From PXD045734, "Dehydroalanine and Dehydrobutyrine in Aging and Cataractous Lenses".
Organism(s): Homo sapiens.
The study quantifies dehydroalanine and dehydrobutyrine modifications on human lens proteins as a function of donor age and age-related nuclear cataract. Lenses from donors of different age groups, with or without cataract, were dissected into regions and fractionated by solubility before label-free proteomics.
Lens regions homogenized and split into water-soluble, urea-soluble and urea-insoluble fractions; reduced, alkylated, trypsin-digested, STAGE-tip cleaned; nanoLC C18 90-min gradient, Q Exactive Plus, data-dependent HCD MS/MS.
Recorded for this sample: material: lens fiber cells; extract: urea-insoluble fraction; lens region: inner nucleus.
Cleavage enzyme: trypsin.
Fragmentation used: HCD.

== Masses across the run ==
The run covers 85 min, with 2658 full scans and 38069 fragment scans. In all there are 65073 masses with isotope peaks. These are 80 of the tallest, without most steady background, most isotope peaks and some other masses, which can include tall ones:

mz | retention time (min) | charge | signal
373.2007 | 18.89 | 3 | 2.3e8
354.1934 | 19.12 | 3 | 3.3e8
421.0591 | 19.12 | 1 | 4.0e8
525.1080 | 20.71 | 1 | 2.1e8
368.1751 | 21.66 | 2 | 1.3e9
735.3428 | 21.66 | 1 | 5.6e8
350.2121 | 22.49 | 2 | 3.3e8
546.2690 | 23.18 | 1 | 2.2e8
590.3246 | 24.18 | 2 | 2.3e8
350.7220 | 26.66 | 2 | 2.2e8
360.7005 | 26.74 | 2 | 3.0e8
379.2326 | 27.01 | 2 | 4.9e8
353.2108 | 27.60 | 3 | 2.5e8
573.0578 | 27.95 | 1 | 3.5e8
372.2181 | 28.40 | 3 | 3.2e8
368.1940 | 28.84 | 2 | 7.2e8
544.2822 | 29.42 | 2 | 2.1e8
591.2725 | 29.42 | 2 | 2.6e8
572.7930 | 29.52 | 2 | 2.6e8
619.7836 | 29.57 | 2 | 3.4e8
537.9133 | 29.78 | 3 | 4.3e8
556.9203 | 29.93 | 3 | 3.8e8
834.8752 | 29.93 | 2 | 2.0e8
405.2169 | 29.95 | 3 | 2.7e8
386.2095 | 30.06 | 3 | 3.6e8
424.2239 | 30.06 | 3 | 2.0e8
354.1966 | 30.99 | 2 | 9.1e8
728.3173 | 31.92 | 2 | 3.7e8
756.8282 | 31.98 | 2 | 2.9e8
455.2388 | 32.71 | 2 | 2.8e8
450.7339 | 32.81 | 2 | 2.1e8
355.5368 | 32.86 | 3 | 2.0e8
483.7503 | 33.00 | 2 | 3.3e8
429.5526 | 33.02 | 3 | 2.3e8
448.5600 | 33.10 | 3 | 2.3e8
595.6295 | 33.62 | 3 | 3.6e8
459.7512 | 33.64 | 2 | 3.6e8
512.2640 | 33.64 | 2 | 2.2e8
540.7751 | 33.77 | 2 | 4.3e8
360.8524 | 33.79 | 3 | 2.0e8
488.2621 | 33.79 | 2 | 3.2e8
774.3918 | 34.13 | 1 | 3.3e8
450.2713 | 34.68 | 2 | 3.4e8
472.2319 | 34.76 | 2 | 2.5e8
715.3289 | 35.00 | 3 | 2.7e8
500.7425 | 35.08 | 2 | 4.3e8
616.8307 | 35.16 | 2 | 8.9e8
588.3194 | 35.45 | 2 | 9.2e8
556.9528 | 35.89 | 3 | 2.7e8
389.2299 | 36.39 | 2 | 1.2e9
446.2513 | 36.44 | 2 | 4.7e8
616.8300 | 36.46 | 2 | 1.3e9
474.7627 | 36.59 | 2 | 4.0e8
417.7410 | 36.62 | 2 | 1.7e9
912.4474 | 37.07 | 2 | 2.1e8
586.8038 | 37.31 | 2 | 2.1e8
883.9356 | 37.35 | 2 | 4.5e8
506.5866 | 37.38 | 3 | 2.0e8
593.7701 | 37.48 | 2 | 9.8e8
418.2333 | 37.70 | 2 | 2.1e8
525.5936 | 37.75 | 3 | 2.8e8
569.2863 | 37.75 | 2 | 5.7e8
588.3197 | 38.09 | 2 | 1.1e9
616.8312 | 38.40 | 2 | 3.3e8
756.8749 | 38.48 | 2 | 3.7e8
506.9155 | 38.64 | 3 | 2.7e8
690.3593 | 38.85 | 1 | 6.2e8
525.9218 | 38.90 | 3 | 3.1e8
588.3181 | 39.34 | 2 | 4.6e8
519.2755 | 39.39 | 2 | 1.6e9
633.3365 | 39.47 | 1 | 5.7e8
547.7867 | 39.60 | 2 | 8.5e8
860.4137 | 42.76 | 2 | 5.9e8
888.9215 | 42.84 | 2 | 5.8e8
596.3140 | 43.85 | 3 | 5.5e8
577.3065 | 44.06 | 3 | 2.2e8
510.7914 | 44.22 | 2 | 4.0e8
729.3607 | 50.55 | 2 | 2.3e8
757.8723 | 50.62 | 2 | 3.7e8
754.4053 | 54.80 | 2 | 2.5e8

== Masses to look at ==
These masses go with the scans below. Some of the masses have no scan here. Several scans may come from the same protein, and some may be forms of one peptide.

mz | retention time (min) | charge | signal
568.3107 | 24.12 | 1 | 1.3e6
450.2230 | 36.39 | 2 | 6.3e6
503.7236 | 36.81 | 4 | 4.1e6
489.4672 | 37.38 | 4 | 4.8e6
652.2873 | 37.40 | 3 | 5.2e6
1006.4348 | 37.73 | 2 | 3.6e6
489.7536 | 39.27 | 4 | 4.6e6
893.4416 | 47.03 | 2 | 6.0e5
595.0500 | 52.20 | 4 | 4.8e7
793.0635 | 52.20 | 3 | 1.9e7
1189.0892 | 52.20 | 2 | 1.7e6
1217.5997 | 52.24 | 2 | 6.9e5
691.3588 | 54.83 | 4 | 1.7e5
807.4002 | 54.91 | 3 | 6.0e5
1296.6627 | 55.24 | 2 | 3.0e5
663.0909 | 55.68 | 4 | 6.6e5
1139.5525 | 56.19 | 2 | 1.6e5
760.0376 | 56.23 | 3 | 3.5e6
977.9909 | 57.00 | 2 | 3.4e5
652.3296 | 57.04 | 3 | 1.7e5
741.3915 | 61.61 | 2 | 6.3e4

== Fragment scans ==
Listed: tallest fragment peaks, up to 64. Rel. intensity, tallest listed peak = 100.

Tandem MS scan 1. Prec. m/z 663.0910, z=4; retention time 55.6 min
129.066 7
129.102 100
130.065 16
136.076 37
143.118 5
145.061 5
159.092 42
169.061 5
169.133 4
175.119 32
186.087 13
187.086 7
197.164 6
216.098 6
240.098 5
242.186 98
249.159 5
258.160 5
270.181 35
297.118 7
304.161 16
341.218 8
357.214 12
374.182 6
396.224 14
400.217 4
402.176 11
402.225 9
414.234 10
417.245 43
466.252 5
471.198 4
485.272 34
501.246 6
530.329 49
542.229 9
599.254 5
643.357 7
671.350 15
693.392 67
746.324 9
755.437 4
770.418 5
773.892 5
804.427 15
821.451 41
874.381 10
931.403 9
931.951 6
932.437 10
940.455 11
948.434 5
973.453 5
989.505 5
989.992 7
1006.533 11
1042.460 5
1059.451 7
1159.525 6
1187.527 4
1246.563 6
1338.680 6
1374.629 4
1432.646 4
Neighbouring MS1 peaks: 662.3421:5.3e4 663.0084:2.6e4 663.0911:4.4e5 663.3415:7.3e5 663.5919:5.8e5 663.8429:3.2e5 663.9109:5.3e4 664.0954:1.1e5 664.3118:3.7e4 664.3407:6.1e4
Annotated peaks:
129.07 → internal GA
129.10 → a1
136.08 → Y immonium
145.06 → internal SG
159.09 → W immonium
175.12 → y1
186.09 → internal QG
216.10 → internal SGA
242.19 → a2
270.18 → b2
304.16 → y2
357.21 → b3
396.22 → b4-H2O
400.22 → y3-NH3
402.18 → internal SGAW
402.23 → y6-H2O^2
414.23 → b4
417.25 → y3
466.25 → y7-H2O^2
471.20 → internal GFEH
485.27 → b5
530.33 → y4
643.36 → a6
671.35 → b6
693.39 → y5
770.42 → b7
773.89 → y13^2
804.43 → y6-NH3
821.45 → y6
931.95 → y16-NH3^2
940.46 → y16^2
989.51 → y8-NH3
989.99 → y17^2
1006.53 → y8
1338.68 → y11
Peptide: (+57.02)-VLSGAWVGFEHAGFQGQQYILER
Reliability: 75%

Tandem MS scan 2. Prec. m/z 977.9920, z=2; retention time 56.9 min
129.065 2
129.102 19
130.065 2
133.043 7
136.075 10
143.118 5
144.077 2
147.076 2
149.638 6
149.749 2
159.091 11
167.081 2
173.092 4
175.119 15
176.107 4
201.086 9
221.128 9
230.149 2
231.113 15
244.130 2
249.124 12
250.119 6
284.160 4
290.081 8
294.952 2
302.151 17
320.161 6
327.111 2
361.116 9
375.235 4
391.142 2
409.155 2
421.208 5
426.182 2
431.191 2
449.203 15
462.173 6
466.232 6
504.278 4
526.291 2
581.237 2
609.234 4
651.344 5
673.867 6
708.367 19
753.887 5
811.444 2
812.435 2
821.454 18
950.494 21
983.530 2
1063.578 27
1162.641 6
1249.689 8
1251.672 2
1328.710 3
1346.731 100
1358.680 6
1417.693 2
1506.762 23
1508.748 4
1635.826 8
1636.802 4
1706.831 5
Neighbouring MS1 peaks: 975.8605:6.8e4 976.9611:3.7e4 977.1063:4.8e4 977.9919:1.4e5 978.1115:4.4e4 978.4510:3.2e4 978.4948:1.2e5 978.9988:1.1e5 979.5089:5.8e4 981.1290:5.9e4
Annotated peaks:
133.04 → C(cam) immonium
173.09 → internal TA
175.12 → y1
201.09 → internal AE
221.13 → a2
231.11 → b2-H2O
249.12 → b2
284.16 → internal PSV
290.08 → internal EC(+57.02)
302.15 → b3-H2O
320.16 → b3
361.12 → internal AEC(+57.02)
375.24 → y3
421.21 → a4
431.19 → b4-H2O
449.20 → b4
504.28 → y4
526.29 → internal PSVLE
581.24 → a5
609.23 → b5
651.34 → y5
673.87 → y12^2
708.37 → y6
753.89 → y13^2
821.45 → y7
950.49 → y8
1063.58 → y9
1162.64 → y10
1249.69 → y11
1328.71 → y12-H2O
1346.73 → y12
1506.76 → y13
1706.83 → y15
Peptide: FTAEC(+57.02)PSVLELGFETVR
Reliability: 99%

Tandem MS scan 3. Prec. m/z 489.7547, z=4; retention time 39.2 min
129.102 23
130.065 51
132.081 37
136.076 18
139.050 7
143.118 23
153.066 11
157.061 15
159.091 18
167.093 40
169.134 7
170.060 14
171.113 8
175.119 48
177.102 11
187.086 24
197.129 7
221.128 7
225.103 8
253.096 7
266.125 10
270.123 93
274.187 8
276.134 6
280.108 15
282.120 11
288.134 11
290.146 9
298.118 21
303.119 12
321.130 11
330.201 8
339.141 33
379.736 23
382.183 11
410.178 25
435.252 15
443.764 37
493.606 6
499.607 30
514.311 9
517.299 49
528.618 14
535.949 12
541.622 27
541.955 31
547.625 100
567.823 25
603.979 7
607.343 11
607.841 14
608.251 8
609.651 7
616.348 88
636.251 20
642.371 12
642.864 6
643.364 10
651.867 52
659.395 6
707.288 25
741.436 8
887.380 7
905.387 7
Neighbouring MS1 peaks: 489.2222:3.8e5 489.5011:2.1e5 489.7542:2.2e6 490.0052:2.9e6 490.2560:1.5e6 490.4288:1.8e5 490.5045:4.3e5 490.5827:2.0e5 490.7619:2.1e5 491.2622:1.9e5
Annotated peaks:
159.09 → W immonium
175.12 → y1
266.13 → internal H(+57.02)A
276.13 → internal FQ
282.12 → internal SH(+57.02)
288.13 → a2
298.12 → b2-H2O
321.13 → internal GSH(+57.02)-H2O
330.20 → y5^2
339.14 → internal GSH(+57.02)
379.74 → y6^2
410.18 → internal GSH(+57.02)A
435.25 → y7-NH3^2
443.76 → y7^2
499.61 → y12^3
514.31 → y4-NH3
517.30 → y8^2
528.62 → y13^3
547.63 → y14^3
567.82 → y9^2
607.34 → y10-H2O^2
607.84 → y10-NH3^2
609.65 → y15^3
616.35 → y10^2
636.25 → b5-H2O
642.37 → y5-NH3
642.86 → y11-H2O^2
651.87 → y11^2
659.40 → y5
707.29 → b6-H2O
741.44 → y6-NH3
905.39 → b8-H2O
Peptide: EWGSH(+57.02)APTFQVQSIRR
Reliability: 55%
Close rivals: (+57.02)-EWGSHAPTFQVQSIRR, probability 15%
The doubt is over which residue is modified.

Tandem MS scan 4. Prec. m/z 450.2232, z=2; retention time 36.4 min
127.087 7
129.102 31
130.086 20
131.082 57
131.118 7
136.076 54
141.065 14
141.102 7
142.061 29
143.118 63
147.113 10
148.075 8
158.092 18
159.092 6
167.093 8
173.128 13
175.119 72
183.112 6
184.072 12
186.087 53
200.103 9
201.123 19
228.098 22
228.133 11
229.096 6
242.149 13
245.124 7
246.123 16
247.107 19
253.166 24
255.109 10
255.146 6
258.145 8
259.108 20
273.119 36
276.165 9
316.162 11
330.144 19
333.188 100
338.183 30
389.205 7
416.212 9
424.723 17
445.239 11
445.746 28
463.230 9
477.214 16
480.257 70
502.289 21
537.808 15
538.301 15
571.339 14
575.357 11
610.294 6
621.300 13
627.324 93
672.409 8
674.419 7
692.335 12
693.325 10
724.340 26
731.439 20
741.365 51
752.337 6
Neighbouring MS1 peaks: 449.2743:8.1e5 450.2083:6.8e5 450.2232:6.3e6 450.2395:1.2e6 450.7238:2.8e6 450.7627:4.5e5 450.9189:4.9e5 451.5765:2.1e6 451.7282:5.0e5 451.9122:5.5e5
Annotated peaks:
131.08 → a1
158.09 → y1-NH3
175.12 → y1
245.12 → a2
255.11 → b2-H2O
273.12 → b2
276.17 → y2
316.16 → y3-NH3
333.19 → y3
463.23 → y4-NH3
480.26 → y4
610.29 → y5-NH3
627.32 → y5
724.34 → y6-NH3
741.37 → y6
Peptide: (+57.02)-TNFFGTR
Reliability: 90%

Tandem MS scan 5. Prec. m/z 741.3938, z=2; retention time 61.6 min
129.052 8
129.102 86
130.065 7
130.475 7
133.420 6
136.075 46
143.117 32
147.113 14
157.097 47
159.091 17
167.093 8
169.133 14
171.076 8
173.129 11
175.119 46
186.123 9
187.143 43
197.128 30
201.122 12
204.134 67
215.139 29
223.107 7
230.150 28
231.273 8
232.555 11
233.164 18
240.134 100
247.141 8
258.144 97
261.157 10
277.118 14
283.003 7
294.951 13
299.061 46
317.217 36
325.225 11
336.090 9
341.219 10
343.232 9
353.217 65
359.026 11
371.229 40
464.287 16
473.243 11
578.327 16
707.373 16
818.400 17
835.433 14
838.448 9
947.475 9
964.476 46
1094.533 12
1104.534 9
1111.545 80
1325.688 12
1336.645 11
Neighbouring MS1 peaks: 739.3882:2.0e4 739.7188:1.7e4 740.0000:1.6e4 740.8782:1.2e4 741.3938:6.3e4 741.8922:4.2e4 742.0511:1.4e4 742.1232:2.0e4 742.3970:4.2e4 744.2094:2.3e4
Annotated peaks:
129.10 → a1
147.11 → y1
157.10 → b1
186.12 → y2-H2O
187.14 → internal TI-CO
197.13 → internal TI-H2O
204.13 → y2
215.14 → internal TI
230.15 → a2
240.13 → b2-H2O
258.14 → b2
277.12 → internal FE
317.22 → y3
343.23 → a3
353.22 → b3-H2O
371.23 → b3
464.29 → y4
578.33 → y5
707.37 → y6
818.40 → y7-NH3
835.43 → y7
964.48 → y8
1111.55 → y9
Peptide: (+43.01)-LTIFEQENFLGK
Reliability: 90%

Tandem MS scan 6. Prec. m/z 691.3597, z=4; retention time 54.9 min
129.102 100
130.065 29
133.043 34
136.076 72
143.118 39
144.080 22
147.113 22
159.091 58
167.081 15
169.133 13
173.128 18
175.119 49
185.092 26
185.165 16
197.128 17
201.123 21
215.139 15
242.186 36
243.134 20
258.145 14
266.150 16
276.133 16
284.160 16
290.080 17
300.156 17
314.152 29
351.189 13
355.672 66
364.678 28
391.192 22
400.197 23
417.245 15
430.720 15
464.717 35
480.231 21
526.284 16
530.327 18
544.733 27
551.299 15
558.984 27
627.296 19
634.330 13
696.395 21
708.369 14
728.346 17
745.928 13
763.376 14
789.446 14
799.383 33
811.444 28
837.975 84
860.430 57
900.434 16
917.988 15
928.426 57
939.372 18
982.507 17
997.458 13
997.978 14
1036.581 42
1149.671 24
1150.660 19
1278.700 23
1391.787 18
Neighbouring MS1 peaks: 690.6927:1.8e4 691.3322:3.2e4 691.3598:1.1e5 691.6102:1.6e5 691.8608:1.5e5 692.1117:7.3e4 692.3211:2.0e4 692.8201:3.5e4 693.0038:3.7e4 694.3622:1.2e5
Annotated peaks:
129.10 → y1-H2O
133.04 → C(cam) immonium
147.11 → y1
167.08 → internal PS-H2O
173.13 → internal TV-CO
185.09 → internal PS
201.12 → internal TV
215.14 → internal LE-CO
242.19 → y2-H2O
243.13 → internal LE
266.15 → internal PSV-H2O
284.16 → internal PSV
290.08 → internal EC(+57.02)
300.16 → internal ELG
314.15 → b4^2
351.19 → b2
355.67 → b5-H2O^2
364.68 → b5^2
391.19 → b6-H2O^2
400.20 → b6^2
464.72 → b7^2
480.23 → b3
526.28 → internal PSVLE
544.73 → b8^2
558.98 → y15^3
627.30 → b4
696.40 → y12^2
728.35 → b5
745.93 → y13^2
789.45 → y14^2
799.38 → b6
837.98 → y15^2
900.43 → a7
917.99 → y16^2
928.43 → b7
982.51 → y17^2
1036.58 → y9
1149.67 → y10
1278.70 → y11
1391.79 → y12
Peptide: RH(+57.02)EFTAEC(+57.02)PSVLELGFETVRSLK
Reliability: 40%
Close rivals: (+57.02)-RHEFTAEC(+57.02)PSVLELGFETVRSLK, probability 30%
The doubt is over which residue is modified.

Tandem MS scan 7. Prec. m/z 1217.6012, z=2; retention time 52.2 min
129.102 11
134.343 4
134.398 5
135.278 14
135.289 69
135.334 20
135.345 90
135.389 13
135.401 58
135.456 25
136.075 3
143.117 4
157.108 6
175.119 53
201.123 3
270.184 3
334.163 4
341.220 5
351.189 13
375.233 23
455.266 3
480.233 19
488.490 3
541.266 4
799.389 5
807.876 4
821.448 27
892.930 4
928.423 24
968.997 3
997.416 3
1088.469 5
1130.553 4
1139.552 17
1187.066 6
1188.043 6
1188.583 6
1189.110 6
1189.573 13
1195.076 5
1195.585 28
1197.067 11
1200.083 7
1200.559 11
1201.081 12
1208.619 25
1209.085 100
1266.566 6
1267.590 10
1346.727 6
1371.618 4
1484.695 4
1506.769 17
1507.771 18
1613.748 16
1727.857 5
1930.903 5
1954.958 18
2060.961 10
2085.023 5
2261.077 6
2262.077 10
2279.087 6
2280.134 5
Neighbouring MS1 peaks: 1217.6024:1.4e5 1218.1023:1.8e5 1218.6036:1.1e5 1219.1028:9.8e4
Relative to scan 2, this peptide measures about 479.22 Da heavier. The peaks in common include scan 2's y1, y3, y7, y12 and y13. Moved by the same mass: that scan's b3 to 799.39 (b6 here), b4 to 928.42 (b7 here), b5 to 1088.47 (b8 here).
Annotated peaks:
157.11 → y1-H2O
175.12 → y1
334.16 → b2-NH3
351.19 → b2
375.23 → y3
480.23 → b3
799.39 → b6
821.45 → y7
928.42 → b7
969.00 → y17-H2O^2
1088.47 → b8
1130.55 → b19^2
1139.55 → y19^2
1209.09 → p-NH3^2
1346.73 → y12
1371.62 → b11
1484.70 → b12
1506.77 → y13
1507.77 → y13 isotope
1613.75 → b13
1930.90 → b16
1954.96 → y17
2261.08 → y19-NH3
2262.08 → y19-NH3 isotope
Peptide: RH(+57.02)EFTAEC(+57.02)PSVLELGFETVR
Reliability: 70%
Close rivals: (+57.02)-RHEFTAEC(+57.02)PSVLELGFETVR, probability 5%
The doubt is over which residue is modified.

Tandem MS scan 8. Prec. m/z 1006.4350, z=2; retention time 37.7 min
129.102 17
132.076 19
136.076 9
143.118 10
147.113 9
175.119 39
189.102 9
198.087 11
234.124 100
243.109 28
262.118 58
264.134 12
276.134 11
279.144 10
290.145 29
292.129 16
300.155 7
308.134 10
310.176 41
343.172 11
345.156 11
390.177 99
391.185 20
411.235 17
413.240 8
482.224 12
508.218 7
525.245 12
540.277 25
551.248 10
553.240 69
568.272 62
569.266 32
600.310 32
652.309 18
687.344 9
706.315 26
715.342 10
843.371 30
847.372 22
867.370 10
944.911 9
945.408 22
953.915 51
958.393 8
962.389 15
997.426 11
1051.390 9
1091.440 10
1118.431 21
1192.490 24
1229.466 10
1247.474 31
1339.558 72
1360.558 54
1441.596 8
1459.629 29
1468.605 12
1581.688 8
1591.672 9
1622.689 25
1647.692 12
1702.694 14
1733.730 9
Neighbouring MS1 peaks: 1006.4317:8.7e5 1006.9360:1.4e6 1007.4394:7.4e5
Annotated peaks:
129.10 → y1-H2O
136.08 → Y immonium
147.11 → y1
234.12 → a2
262.12 → b2
264.13 → internal QY-CO
276.13 → internal FQ
292.13 → internal QY
310.18 → y2
390.18 → b3
482.22 → y4
525.25 → a4
551.25 → y5-H2O
553.24 → b4
652.31 → b5
706.32 → y6
843.37 → y7
867.37 → y14-NH3^2
958.39 → y8
997.43 → p-H2O^2
1118.43 → y9
1229.47 → y10-H2O
1247.47 → y10
1360.56 → y11
1459.63 → y12
1622.69 → y13
1702.69 → b14
1733.73 → y14-NH3
Peptide: (+57.02)-GFQYVLEC(+57.02)DHHSGDYK
Reliability: 70%

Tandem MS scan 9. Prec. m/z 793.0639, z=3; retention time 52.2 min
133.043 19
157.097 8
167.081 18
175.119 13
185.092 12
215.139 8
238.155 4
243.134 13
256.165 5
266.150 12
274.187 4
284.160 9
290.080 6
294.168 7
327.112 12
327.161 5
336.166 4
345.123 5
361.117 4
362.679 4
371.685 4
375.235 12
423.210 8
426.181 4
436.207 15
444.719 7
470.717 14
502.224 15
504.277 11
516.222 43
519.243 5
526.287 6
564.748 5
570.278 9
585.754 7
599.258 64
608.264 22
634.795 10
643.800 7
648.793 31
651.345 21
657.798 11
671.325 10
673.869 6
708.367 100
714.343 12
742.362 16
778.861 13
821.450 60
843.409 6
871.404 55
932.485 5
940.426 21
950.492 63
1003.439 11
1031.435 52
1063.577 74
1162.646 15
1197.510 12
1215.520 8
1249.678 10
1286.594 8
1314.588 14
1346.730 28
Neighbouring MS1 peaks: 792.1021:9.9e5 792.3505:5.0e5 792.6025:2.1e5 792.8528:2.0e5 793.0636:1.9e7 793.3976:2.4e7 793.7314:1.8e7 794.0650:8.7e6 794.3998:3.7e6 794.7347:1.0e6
Relative to scan 2, this peptide measures about 422.20 Da heavier. The peaks in common include scan 2's y6, y7, y8, y9, y10, y11, y12 and y12^2. Moved by the same mass: that scan's b2 to 671.33 (b5 here), b3 to 742.36 (b6 here), b4 to 871.40 (b7 here), b5 to 1031.44 (b8 here).
Annotated peaks:
133.04 → C(cam) immonium
157.10 → internal PS-CO
167.08 → internal PS-H2O
175.12 → y1
185.09 → internal PS
215.14 → internal LE-CO
243.13 → internal LE
266.15 → internal PSV-H2O
274.19 → y2
284.16 → internal PSV
290.08 → internal EC(+57.02)
294.17 → b2
327.11 → internal C(+57.02)PS-H2O
327.16 → b5-H2O^2
336.17 → b5^2
345.12 → internal C(+57.02)PS
361.12 → internal AEC(+57.02)
362.68 → b6-H2O^2
371.69 → b6^2
375.24 → y3
423.21 → b3
436.21 → b7^2
504.28 → y4
516.22 → b8^2
526.29 → internal PSVLE
564.75 → b9^2
570.28 → b4
599.26 → b10-H2O^2
608.26 → b10^2
648.79 → b11-H2O^2
651.35 → y5
657.80 → b11^2
671.33 → b5
673.87 → y12^2
708.37 → y6
714.34 → b12^2
742.36 → b6
778.86 → b13^2
821.45 → y7
843.41 → a7
871.40 → b7
932.49 → y8-H2O
950.49 → y8
1003.44 → a8
1031.44 → b8
1063.58 → y9
1162.65 → y10
1197.51 → b10-H2O
1215.52 → b10
1249.68 → y11
1286.59 → a11
1314.59 → b11
1346.73 → y12
Peptide: RHEFTAEC(+57.02)PSVLELGFETVR
Reliability: 99%

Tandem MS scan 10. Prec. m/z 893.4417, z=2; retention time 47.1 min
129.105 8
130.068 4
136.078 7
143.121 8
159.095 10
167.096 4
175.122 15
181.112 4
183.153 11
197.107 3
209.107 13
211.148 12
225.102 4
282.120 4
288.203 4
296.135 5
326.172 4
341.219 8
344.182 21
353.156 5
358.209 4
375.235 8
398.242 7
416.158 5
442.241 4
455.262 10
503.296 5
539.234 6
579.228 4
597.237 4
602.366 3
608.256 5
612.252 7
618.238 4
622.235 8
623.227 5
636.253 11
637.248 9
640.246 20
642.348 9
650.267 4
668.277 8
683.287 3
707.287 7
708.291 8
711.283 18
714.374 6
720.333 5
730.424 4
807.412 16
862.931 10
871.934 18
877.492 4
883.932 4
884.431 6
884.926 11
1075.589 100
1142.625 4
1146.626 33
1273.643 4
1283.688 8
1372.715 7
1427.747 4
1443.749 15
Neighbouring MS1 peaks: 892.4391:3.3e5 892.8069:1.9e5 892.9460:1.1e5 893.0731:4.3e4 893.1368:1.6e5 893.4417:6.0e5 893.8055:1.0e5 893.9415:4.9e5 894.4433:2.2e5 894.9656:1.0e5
Annotated peaks:
175.12 → y1
282.12 → internal GSH
288.20 → y2
296.14 → internal SHA
353.16 → internal GSHA
358.21 → y3-NH3
375.24 → y3
416.16 → b3
503.30 → y4
602.37 → y5
612.25 → a5
622.24 → b5-H2O
640.25 → b5
642.35 → y11^2
683.29 → a6
711.28 → b6
714.37 → y13^2
730.42 → y6
807.41 → y14^2
877.49 → y7
884.43 → p-H2O^2
884.93 → p-NH3^2
1075.59 → y9
1146.63 → y10
1283.69 → y11
1427.75 → y13
Peptide: (+43.01)-EWGSHAPTFQVQSIR
Reliability: 90%

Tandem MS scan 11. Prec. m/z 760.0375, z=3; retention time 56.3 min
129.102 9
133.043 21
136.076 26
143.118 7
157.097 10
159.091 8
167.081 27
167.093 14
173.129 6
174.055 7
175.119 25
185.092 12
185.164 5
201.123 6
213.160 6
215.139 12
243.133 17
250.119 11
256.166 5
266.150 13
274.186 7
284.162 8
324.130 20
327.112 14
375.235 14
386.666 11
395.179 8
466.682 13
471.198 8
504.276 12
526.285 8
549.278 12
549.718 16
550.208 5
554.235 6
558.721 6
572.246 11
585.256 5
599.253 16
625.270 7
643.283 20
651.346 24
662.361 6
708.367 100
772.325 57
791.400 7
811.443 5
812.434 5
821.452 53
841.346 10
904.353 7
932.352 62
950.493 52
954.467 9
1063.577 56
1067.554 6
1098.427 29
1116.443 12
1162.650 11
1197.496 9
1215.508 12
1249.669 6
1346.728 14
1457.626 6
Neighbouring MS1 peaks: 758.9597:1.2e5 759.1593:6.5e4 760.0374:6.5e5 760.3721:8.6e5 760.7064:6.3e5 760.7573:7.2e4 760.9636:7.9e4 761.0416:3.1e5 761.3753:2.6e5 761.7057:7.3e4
Annotated peaks:
133.04 → C(cam) immonium
157.10 → internal PS-CO
167.08 → internal PS-H2O
167.09 → a1
173.13 → internal TV-CO
175.12 → y1
185.09 → internal PS
185.16 → internal VL-CO
201.12 → internal TV
213.16 → internal VL
215.14 → internal LE-CO
243.13 → internal LE
266.15 → internal PSV-H2O
274.19 → y2
284.16 → internal PSV
324.13 → b2
375.24 → y3
386.67 → b6^2
466.68 → b7^2
471.20 → b3
504.28 → y4
526.29 → internal PSVLE
549.72 → b9-H2O^2
554.24 → b4-H2O
558.72 → b9^2
572.25 → b4
599.25 → b10-H2O^2
625.27 → b5-H2O
643.28 → b5
651.35 → y5
708.37 → y6
772.33 → b6
821.45 → y7
932.35 → b7
950.49 → y8
1063.58 → y9
1098.43 → b9-H2O
1116.44 → b9
1162.65 → y10
1197.50 → b10-H2O
1215.51 → b10
1249.67 → y11
1346.73 → y12
1457.63 → b12
Peptide: H(+57.02)EFTAEC(+57.02)PSVLELGFETVR
Reliability: 45%
Close rivals: (+57.02)-HEFTAEC(+57.02)PSVLELGFETVR, probability 15%; HE(+57.02)FTAEC(+57.02)PSVLELGFETVR, probability 10%
The doubt is over which residue is modified.

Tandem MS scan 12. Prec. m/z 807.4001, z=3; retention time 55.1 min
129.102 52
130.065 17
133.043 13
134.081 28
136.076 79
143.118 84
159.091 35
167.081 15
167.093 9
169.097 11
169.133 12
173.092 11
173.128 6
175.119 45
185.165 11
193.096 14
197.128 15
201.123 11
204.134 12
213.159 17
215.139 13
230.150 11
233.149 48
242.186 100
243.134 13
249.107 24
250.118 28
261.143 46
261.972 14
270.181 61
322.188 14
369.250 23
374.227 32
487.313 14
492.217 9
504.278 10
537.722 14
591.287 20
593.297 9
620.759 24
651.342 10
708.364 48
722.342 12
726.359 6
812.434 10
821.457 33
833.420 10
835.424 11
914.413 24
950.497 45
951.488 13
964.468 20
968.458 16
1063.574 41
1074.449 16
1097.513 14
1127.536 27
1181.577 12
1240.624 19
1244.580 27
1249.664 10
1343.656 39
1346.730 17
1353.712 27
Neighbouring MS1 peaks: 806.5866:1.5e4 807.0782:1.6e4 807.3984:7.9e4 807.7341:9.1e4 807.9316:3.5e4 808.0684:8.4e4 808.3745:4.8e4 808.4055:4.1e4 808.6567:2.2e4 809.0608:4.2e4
Annotated peaks: nothing assigned
Peptide: no confident match

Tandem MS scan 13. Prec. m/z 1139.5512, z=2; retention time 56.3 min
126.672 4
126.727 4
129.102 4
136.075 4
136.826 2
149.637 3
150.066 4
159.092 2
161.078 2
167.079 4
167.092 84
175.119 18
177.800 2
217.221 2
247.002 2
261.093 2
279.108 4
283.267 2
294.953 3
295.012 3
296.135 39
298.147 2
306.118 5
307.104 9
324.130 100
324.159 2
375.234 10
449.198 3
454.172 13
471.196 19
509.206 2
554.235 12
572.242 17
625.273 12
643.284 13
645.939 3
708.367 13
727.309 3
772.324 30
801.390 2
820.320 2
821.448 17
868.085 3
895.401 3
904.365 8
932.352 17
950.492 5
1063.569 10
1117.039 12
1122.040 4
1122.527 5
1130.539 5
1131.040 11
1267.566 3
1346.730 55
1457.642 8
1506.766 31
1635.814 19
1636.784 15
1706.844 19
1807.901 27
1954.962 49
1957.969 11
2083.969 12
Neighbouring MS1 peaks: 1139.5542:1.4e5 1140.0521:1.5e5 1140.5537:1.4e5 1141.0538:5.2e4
Against scan 9, this peptide measures about 99.08 Da lighter. The peaks in common include that scan's y1, y3, y6, y7, y8, y9 and y12. Shifted by that mass: scan 9's b3 to 324.13 (b2 here), b4 to 471.20 (b3 here), b5 to 572.24 (b4 here), b6 to 643.28 (b5 here), b7 to 772.32 (b6 here).
Annotated peaks:
167.09 → a1
175.12 → y1
296.14 → a2
306.12 → b2-H2O
324.13 → b2
375.23 → y3
471.20 → b3
554.24 → b4-H2O
572.24 → b4
625.27 → b5-H2O
643.28 → b5
708.37 → y6
772.32 → b6
821.45 → y7
904.37 → a7
932.35 → b7
950.49 → y8
1063.57 → y9
1130.54 → p-H2O^2
1131.04 → p-NH3^2
1346.73 → y12
1457.64 → b12
1506.77 → y13
1635.81 → y14
1706.84 → y15
1807.90 → y16
1954.96 → y17
2083.97 → y18
Peptide: (+57.02)-HEFTAEC(+57.02)PSVLELGFETVR
Reliability: 70%
Close rivals: H(+57.02)EFTAEC(+57.02)PSVLELGFETVR, probability 20%
The doubt is over which residue is modified.

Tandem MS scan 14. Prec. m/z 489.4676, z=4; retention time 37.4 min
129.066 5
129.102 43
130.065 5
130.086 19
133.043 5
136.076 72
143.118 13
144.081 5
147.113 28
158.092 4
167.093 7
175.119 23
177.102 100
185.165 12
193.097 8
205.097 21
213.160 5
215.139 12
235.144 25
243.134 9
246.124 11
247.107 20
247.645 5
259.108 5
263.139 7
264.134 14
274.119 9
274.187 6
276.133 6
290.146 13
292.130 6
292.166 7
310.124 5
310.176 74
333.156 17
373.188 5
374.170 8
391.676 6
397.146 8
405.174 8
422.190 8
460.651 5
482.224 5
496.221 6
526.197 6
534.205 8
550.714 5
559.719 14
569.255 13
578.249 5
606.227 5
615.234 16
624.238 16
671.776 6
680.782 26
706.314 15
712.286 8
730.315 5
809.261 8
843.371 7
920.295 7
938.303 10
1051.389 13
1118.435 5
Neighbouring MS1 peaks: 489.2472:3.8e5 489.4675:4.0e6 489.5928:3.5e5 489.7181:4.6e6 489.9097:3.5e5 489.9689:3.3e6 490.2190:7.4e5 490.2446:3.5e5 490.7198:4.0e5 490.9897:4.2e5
Annotated peaks:
129.10 → y1-H2O
130.09 → y1-NH3
133.04 → C(cam) immonium
136.08 → Y immonium
147.11 → y1
177.10 → a2
185.17 → internal VL-CO
205.10 → b2
213.16 → internal VL
215.14 → internal LE-CO
235.14 → internal YV-CO
243.13 → internal LE
263.14 → internal YV
264.13 → internal QY-CO
276.13 → internal FQ
292.13 → internal QY
292.17 → y2-H2O
310.18 → y2
333.16 → b3
397.15 → internal HSGD
422.19 → y7^2
482.22 → y4
496.22 → b4
550.71 → y9-H2O^2
559.72 → y9^2
569.26 → y5
615.23 → y10-H2O^2
624.24 → y10^2
671.78 → y11-H2O^2
680.78 → y11^2
706.31 → y6
730.32 → y12^2
843.37 → y7
1118.44 → y9
Peptide: GFQYVLEC(+57.02)DHHSGDYK
Reliability: 99%

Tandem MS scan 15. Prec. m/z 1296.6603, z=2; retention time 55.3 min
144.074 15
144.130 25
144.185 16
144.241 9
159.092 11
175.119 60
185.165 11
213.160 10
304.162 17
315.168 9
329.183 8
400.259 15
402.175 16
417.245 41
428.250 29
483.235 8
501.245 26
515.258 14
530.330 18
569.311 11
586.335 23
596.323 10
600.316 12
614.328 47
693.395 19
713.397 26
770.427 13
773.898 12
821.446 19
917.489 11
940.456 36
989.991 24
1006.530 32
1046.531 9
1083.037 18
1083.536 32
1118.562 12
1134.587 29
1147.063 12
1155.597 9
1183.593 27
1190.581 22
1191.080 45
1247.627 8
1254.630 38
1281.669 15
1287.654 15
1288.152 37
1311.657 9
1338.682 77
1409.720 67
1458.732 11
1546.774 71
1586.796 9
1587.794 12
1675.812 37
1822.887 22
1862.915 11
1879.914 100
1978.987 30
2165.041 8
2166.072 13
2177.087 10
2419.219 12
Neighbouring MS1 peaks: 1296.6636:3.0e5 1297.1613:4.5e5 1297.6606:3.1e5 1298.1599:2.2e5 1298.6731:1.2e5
Annotated peaks:
159.09 → W immonium
175.12 → y1
185.17 → a2
213.16 → b2
304.16 → y2
329.18 → internal LSGA
400.26 → a5
402.18 → internal SGAW
417.25 → y3
428.25 → b5
530.33 → y4
586.34 → a6
596.32 → b6-H2O
614.33 → b6
693.40 → y5
713.40 → b7
770.43 → b8
773.90 → y13^2
821.45 → y6
917.49 → b9
940.46 → y16^2
989.99 → y17^2
1006.53 → y8
1046.53 → b10
1083.04 → y18^2
1083.54 → y18^2 isotope
1118.56 → y19^2
1134.59 → y9
1147.06 → y20^2
1155.60 → a11
1183.59 → b11
1190.58 → y21^2
1191.08 → y21^2 isotope
1254.63 → b12
1281.67 → y10
1287.65 → p-H2O^2
1288.15 → p-NH3^2
1311.66 → b13
1338.68 → y11
1409.72 → y12
1458.73 → b14
1546.77 → y13
1586.80 → b15
1587.79 → b15 isotope
1675.81 → y14
1822.89 → y15
1862.92 → y16-NH3
1879.91 → y16
1978.99 → y17
2165.04 → y18
Peptide: VLSGAWVGFEHAGFQGQQYILER
Reliability: 99%

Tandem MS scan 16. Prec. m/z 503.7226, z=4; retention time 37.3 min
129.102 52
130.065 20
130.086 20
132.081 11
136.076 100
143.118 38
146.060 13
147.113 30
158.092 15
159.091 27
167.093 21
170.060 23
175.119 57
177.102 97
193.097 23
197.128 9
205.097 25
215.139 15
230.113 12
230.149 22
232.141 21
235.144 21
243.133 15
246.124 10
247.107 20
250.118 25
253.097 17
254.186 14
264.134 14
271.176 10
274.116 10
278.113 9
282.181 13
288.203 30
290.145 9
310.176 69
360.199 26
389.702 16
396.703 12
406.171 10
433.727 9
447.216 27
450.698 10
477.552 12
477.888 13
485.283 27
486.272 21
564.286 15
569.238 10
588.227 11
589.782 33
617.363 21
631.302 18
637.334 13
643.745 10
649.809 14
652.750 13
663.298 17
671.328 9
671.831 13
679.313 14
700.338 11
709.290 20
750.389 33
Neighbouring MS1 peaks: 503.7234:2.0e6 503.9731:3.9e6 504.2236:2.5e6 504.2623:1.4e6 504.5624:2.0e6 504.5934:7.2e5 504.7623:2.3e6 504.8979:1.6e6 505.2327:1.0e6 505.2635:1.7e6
Annotated peaks:
129.10 → y1-H2O
130.09 → y1-NH3
136.08 → Y immonium
147.11 → y1
177.10 → a2
205.10 → b2
310.18 → y2
450.70 → y7^2
588.23 → y9^2
643.75 → y10-H2O^2
652.75 → y10^2
709.29 → y11^2
Peptide: GFQYVLEC(+57.02)DH(+57.02)HSGDYK
Reliability: 15%
Close rivals: GFQYVLEC(+57.02)DHH(+57.02)SGDYK, probability 15%
The doubt is over which residue is modified.

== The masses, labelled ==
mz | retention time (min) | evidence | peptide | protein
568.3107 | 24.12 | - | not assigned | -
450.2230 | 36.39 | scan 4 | (+57.02)-TNFFGTR | CBR1
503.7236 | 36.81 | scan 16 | GFQYVLEC(+57.02)DH(+57.02)HSGDYK (only a guess) | CRYBA4, if the peptide is right
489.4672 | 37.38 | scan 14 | GFQYVLEC(+57.02)DHHSGDYK | CRYBA4
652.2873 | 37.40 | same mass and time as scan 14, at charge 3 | GFQYVLEC(+57.02)DHHSGDYK | CRYBA4
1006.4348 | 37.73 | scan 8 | (+57.02)-GFQYVLEC(+57.02)DHHSGDYK (uncertain) | CRYBA4, if the peptide is right
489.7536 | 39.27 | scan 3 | EWGSH(+57.02)APTFQVQSIRR (uncertain) | CRYBA4, if the peptide is right
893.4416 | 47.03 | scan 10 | (+43.01)-EWGSHAPTFQVQSIR | CRYBA4
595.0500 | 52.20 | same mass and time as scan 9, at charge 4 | RHEFTAEC(+57.02)PSVLELGFETVR | CRYBA4
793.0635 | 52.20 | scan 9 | RHEFTAEC(+57.02)PSVLELGFETVR | CRYBA4
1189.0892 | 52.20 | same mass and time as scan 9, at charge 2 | RHEFTAEC(+57.02)PSVLELGFETVR | CRYBA4
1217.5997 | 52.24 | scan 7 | RH(+57.02)EFTAEC(+57.02)PSVLELGFETVR (uncertain) | CRYBA4, if the peptide is right
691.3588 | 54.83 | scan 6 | RH(+57.02)EFTAEC(+57.02)PSVLELGFETVRSLK (only a guess) | CRYBA4, if the peptide is right
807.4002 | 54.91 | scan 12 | not assigned | -
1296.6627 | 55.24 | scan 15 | VLSGAWVGFEHAGFQGQQYILER | CRYBA4
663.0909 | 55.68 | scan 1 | (+57.02)-VLSGAWVGFEHAGFQGQQYILER (uncertain) | CRYBA4, if the peptide is right
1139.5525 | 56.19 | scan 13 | (+57.02)-HEFTAEC(+57.02)PSVLELGFETVR (site uncertain) | CRYBA4
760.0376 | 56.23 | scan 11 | H(+57.02)EFTAEC(+57.02)PSVLELGFETVR (only a guess) | CRYBA4, if the peptide is right
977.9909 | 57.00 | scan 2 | FTAEC(+57.02)PSVLELGFETVR | CRYBA4
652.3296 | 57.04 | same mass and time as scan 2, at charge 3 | FTAEC(+57.02)PSVLELGFETVR | CRYBA4
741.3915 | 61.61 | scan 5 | (+43.01)-LTIFEQENFLGK | CRYBA4

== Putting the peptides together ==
- Scans 2, 5, 9, 10, 13, 14 and 15: 7 peptides of Beta-crystallin A4 (CRYBA4, P53673). These scans cover residues 26-45, 49-71, 107-118, 159-174 and 178-192 of its 196 residues. Scans 1, 3, 6, 7, 8, 11 and 16 may belong here too.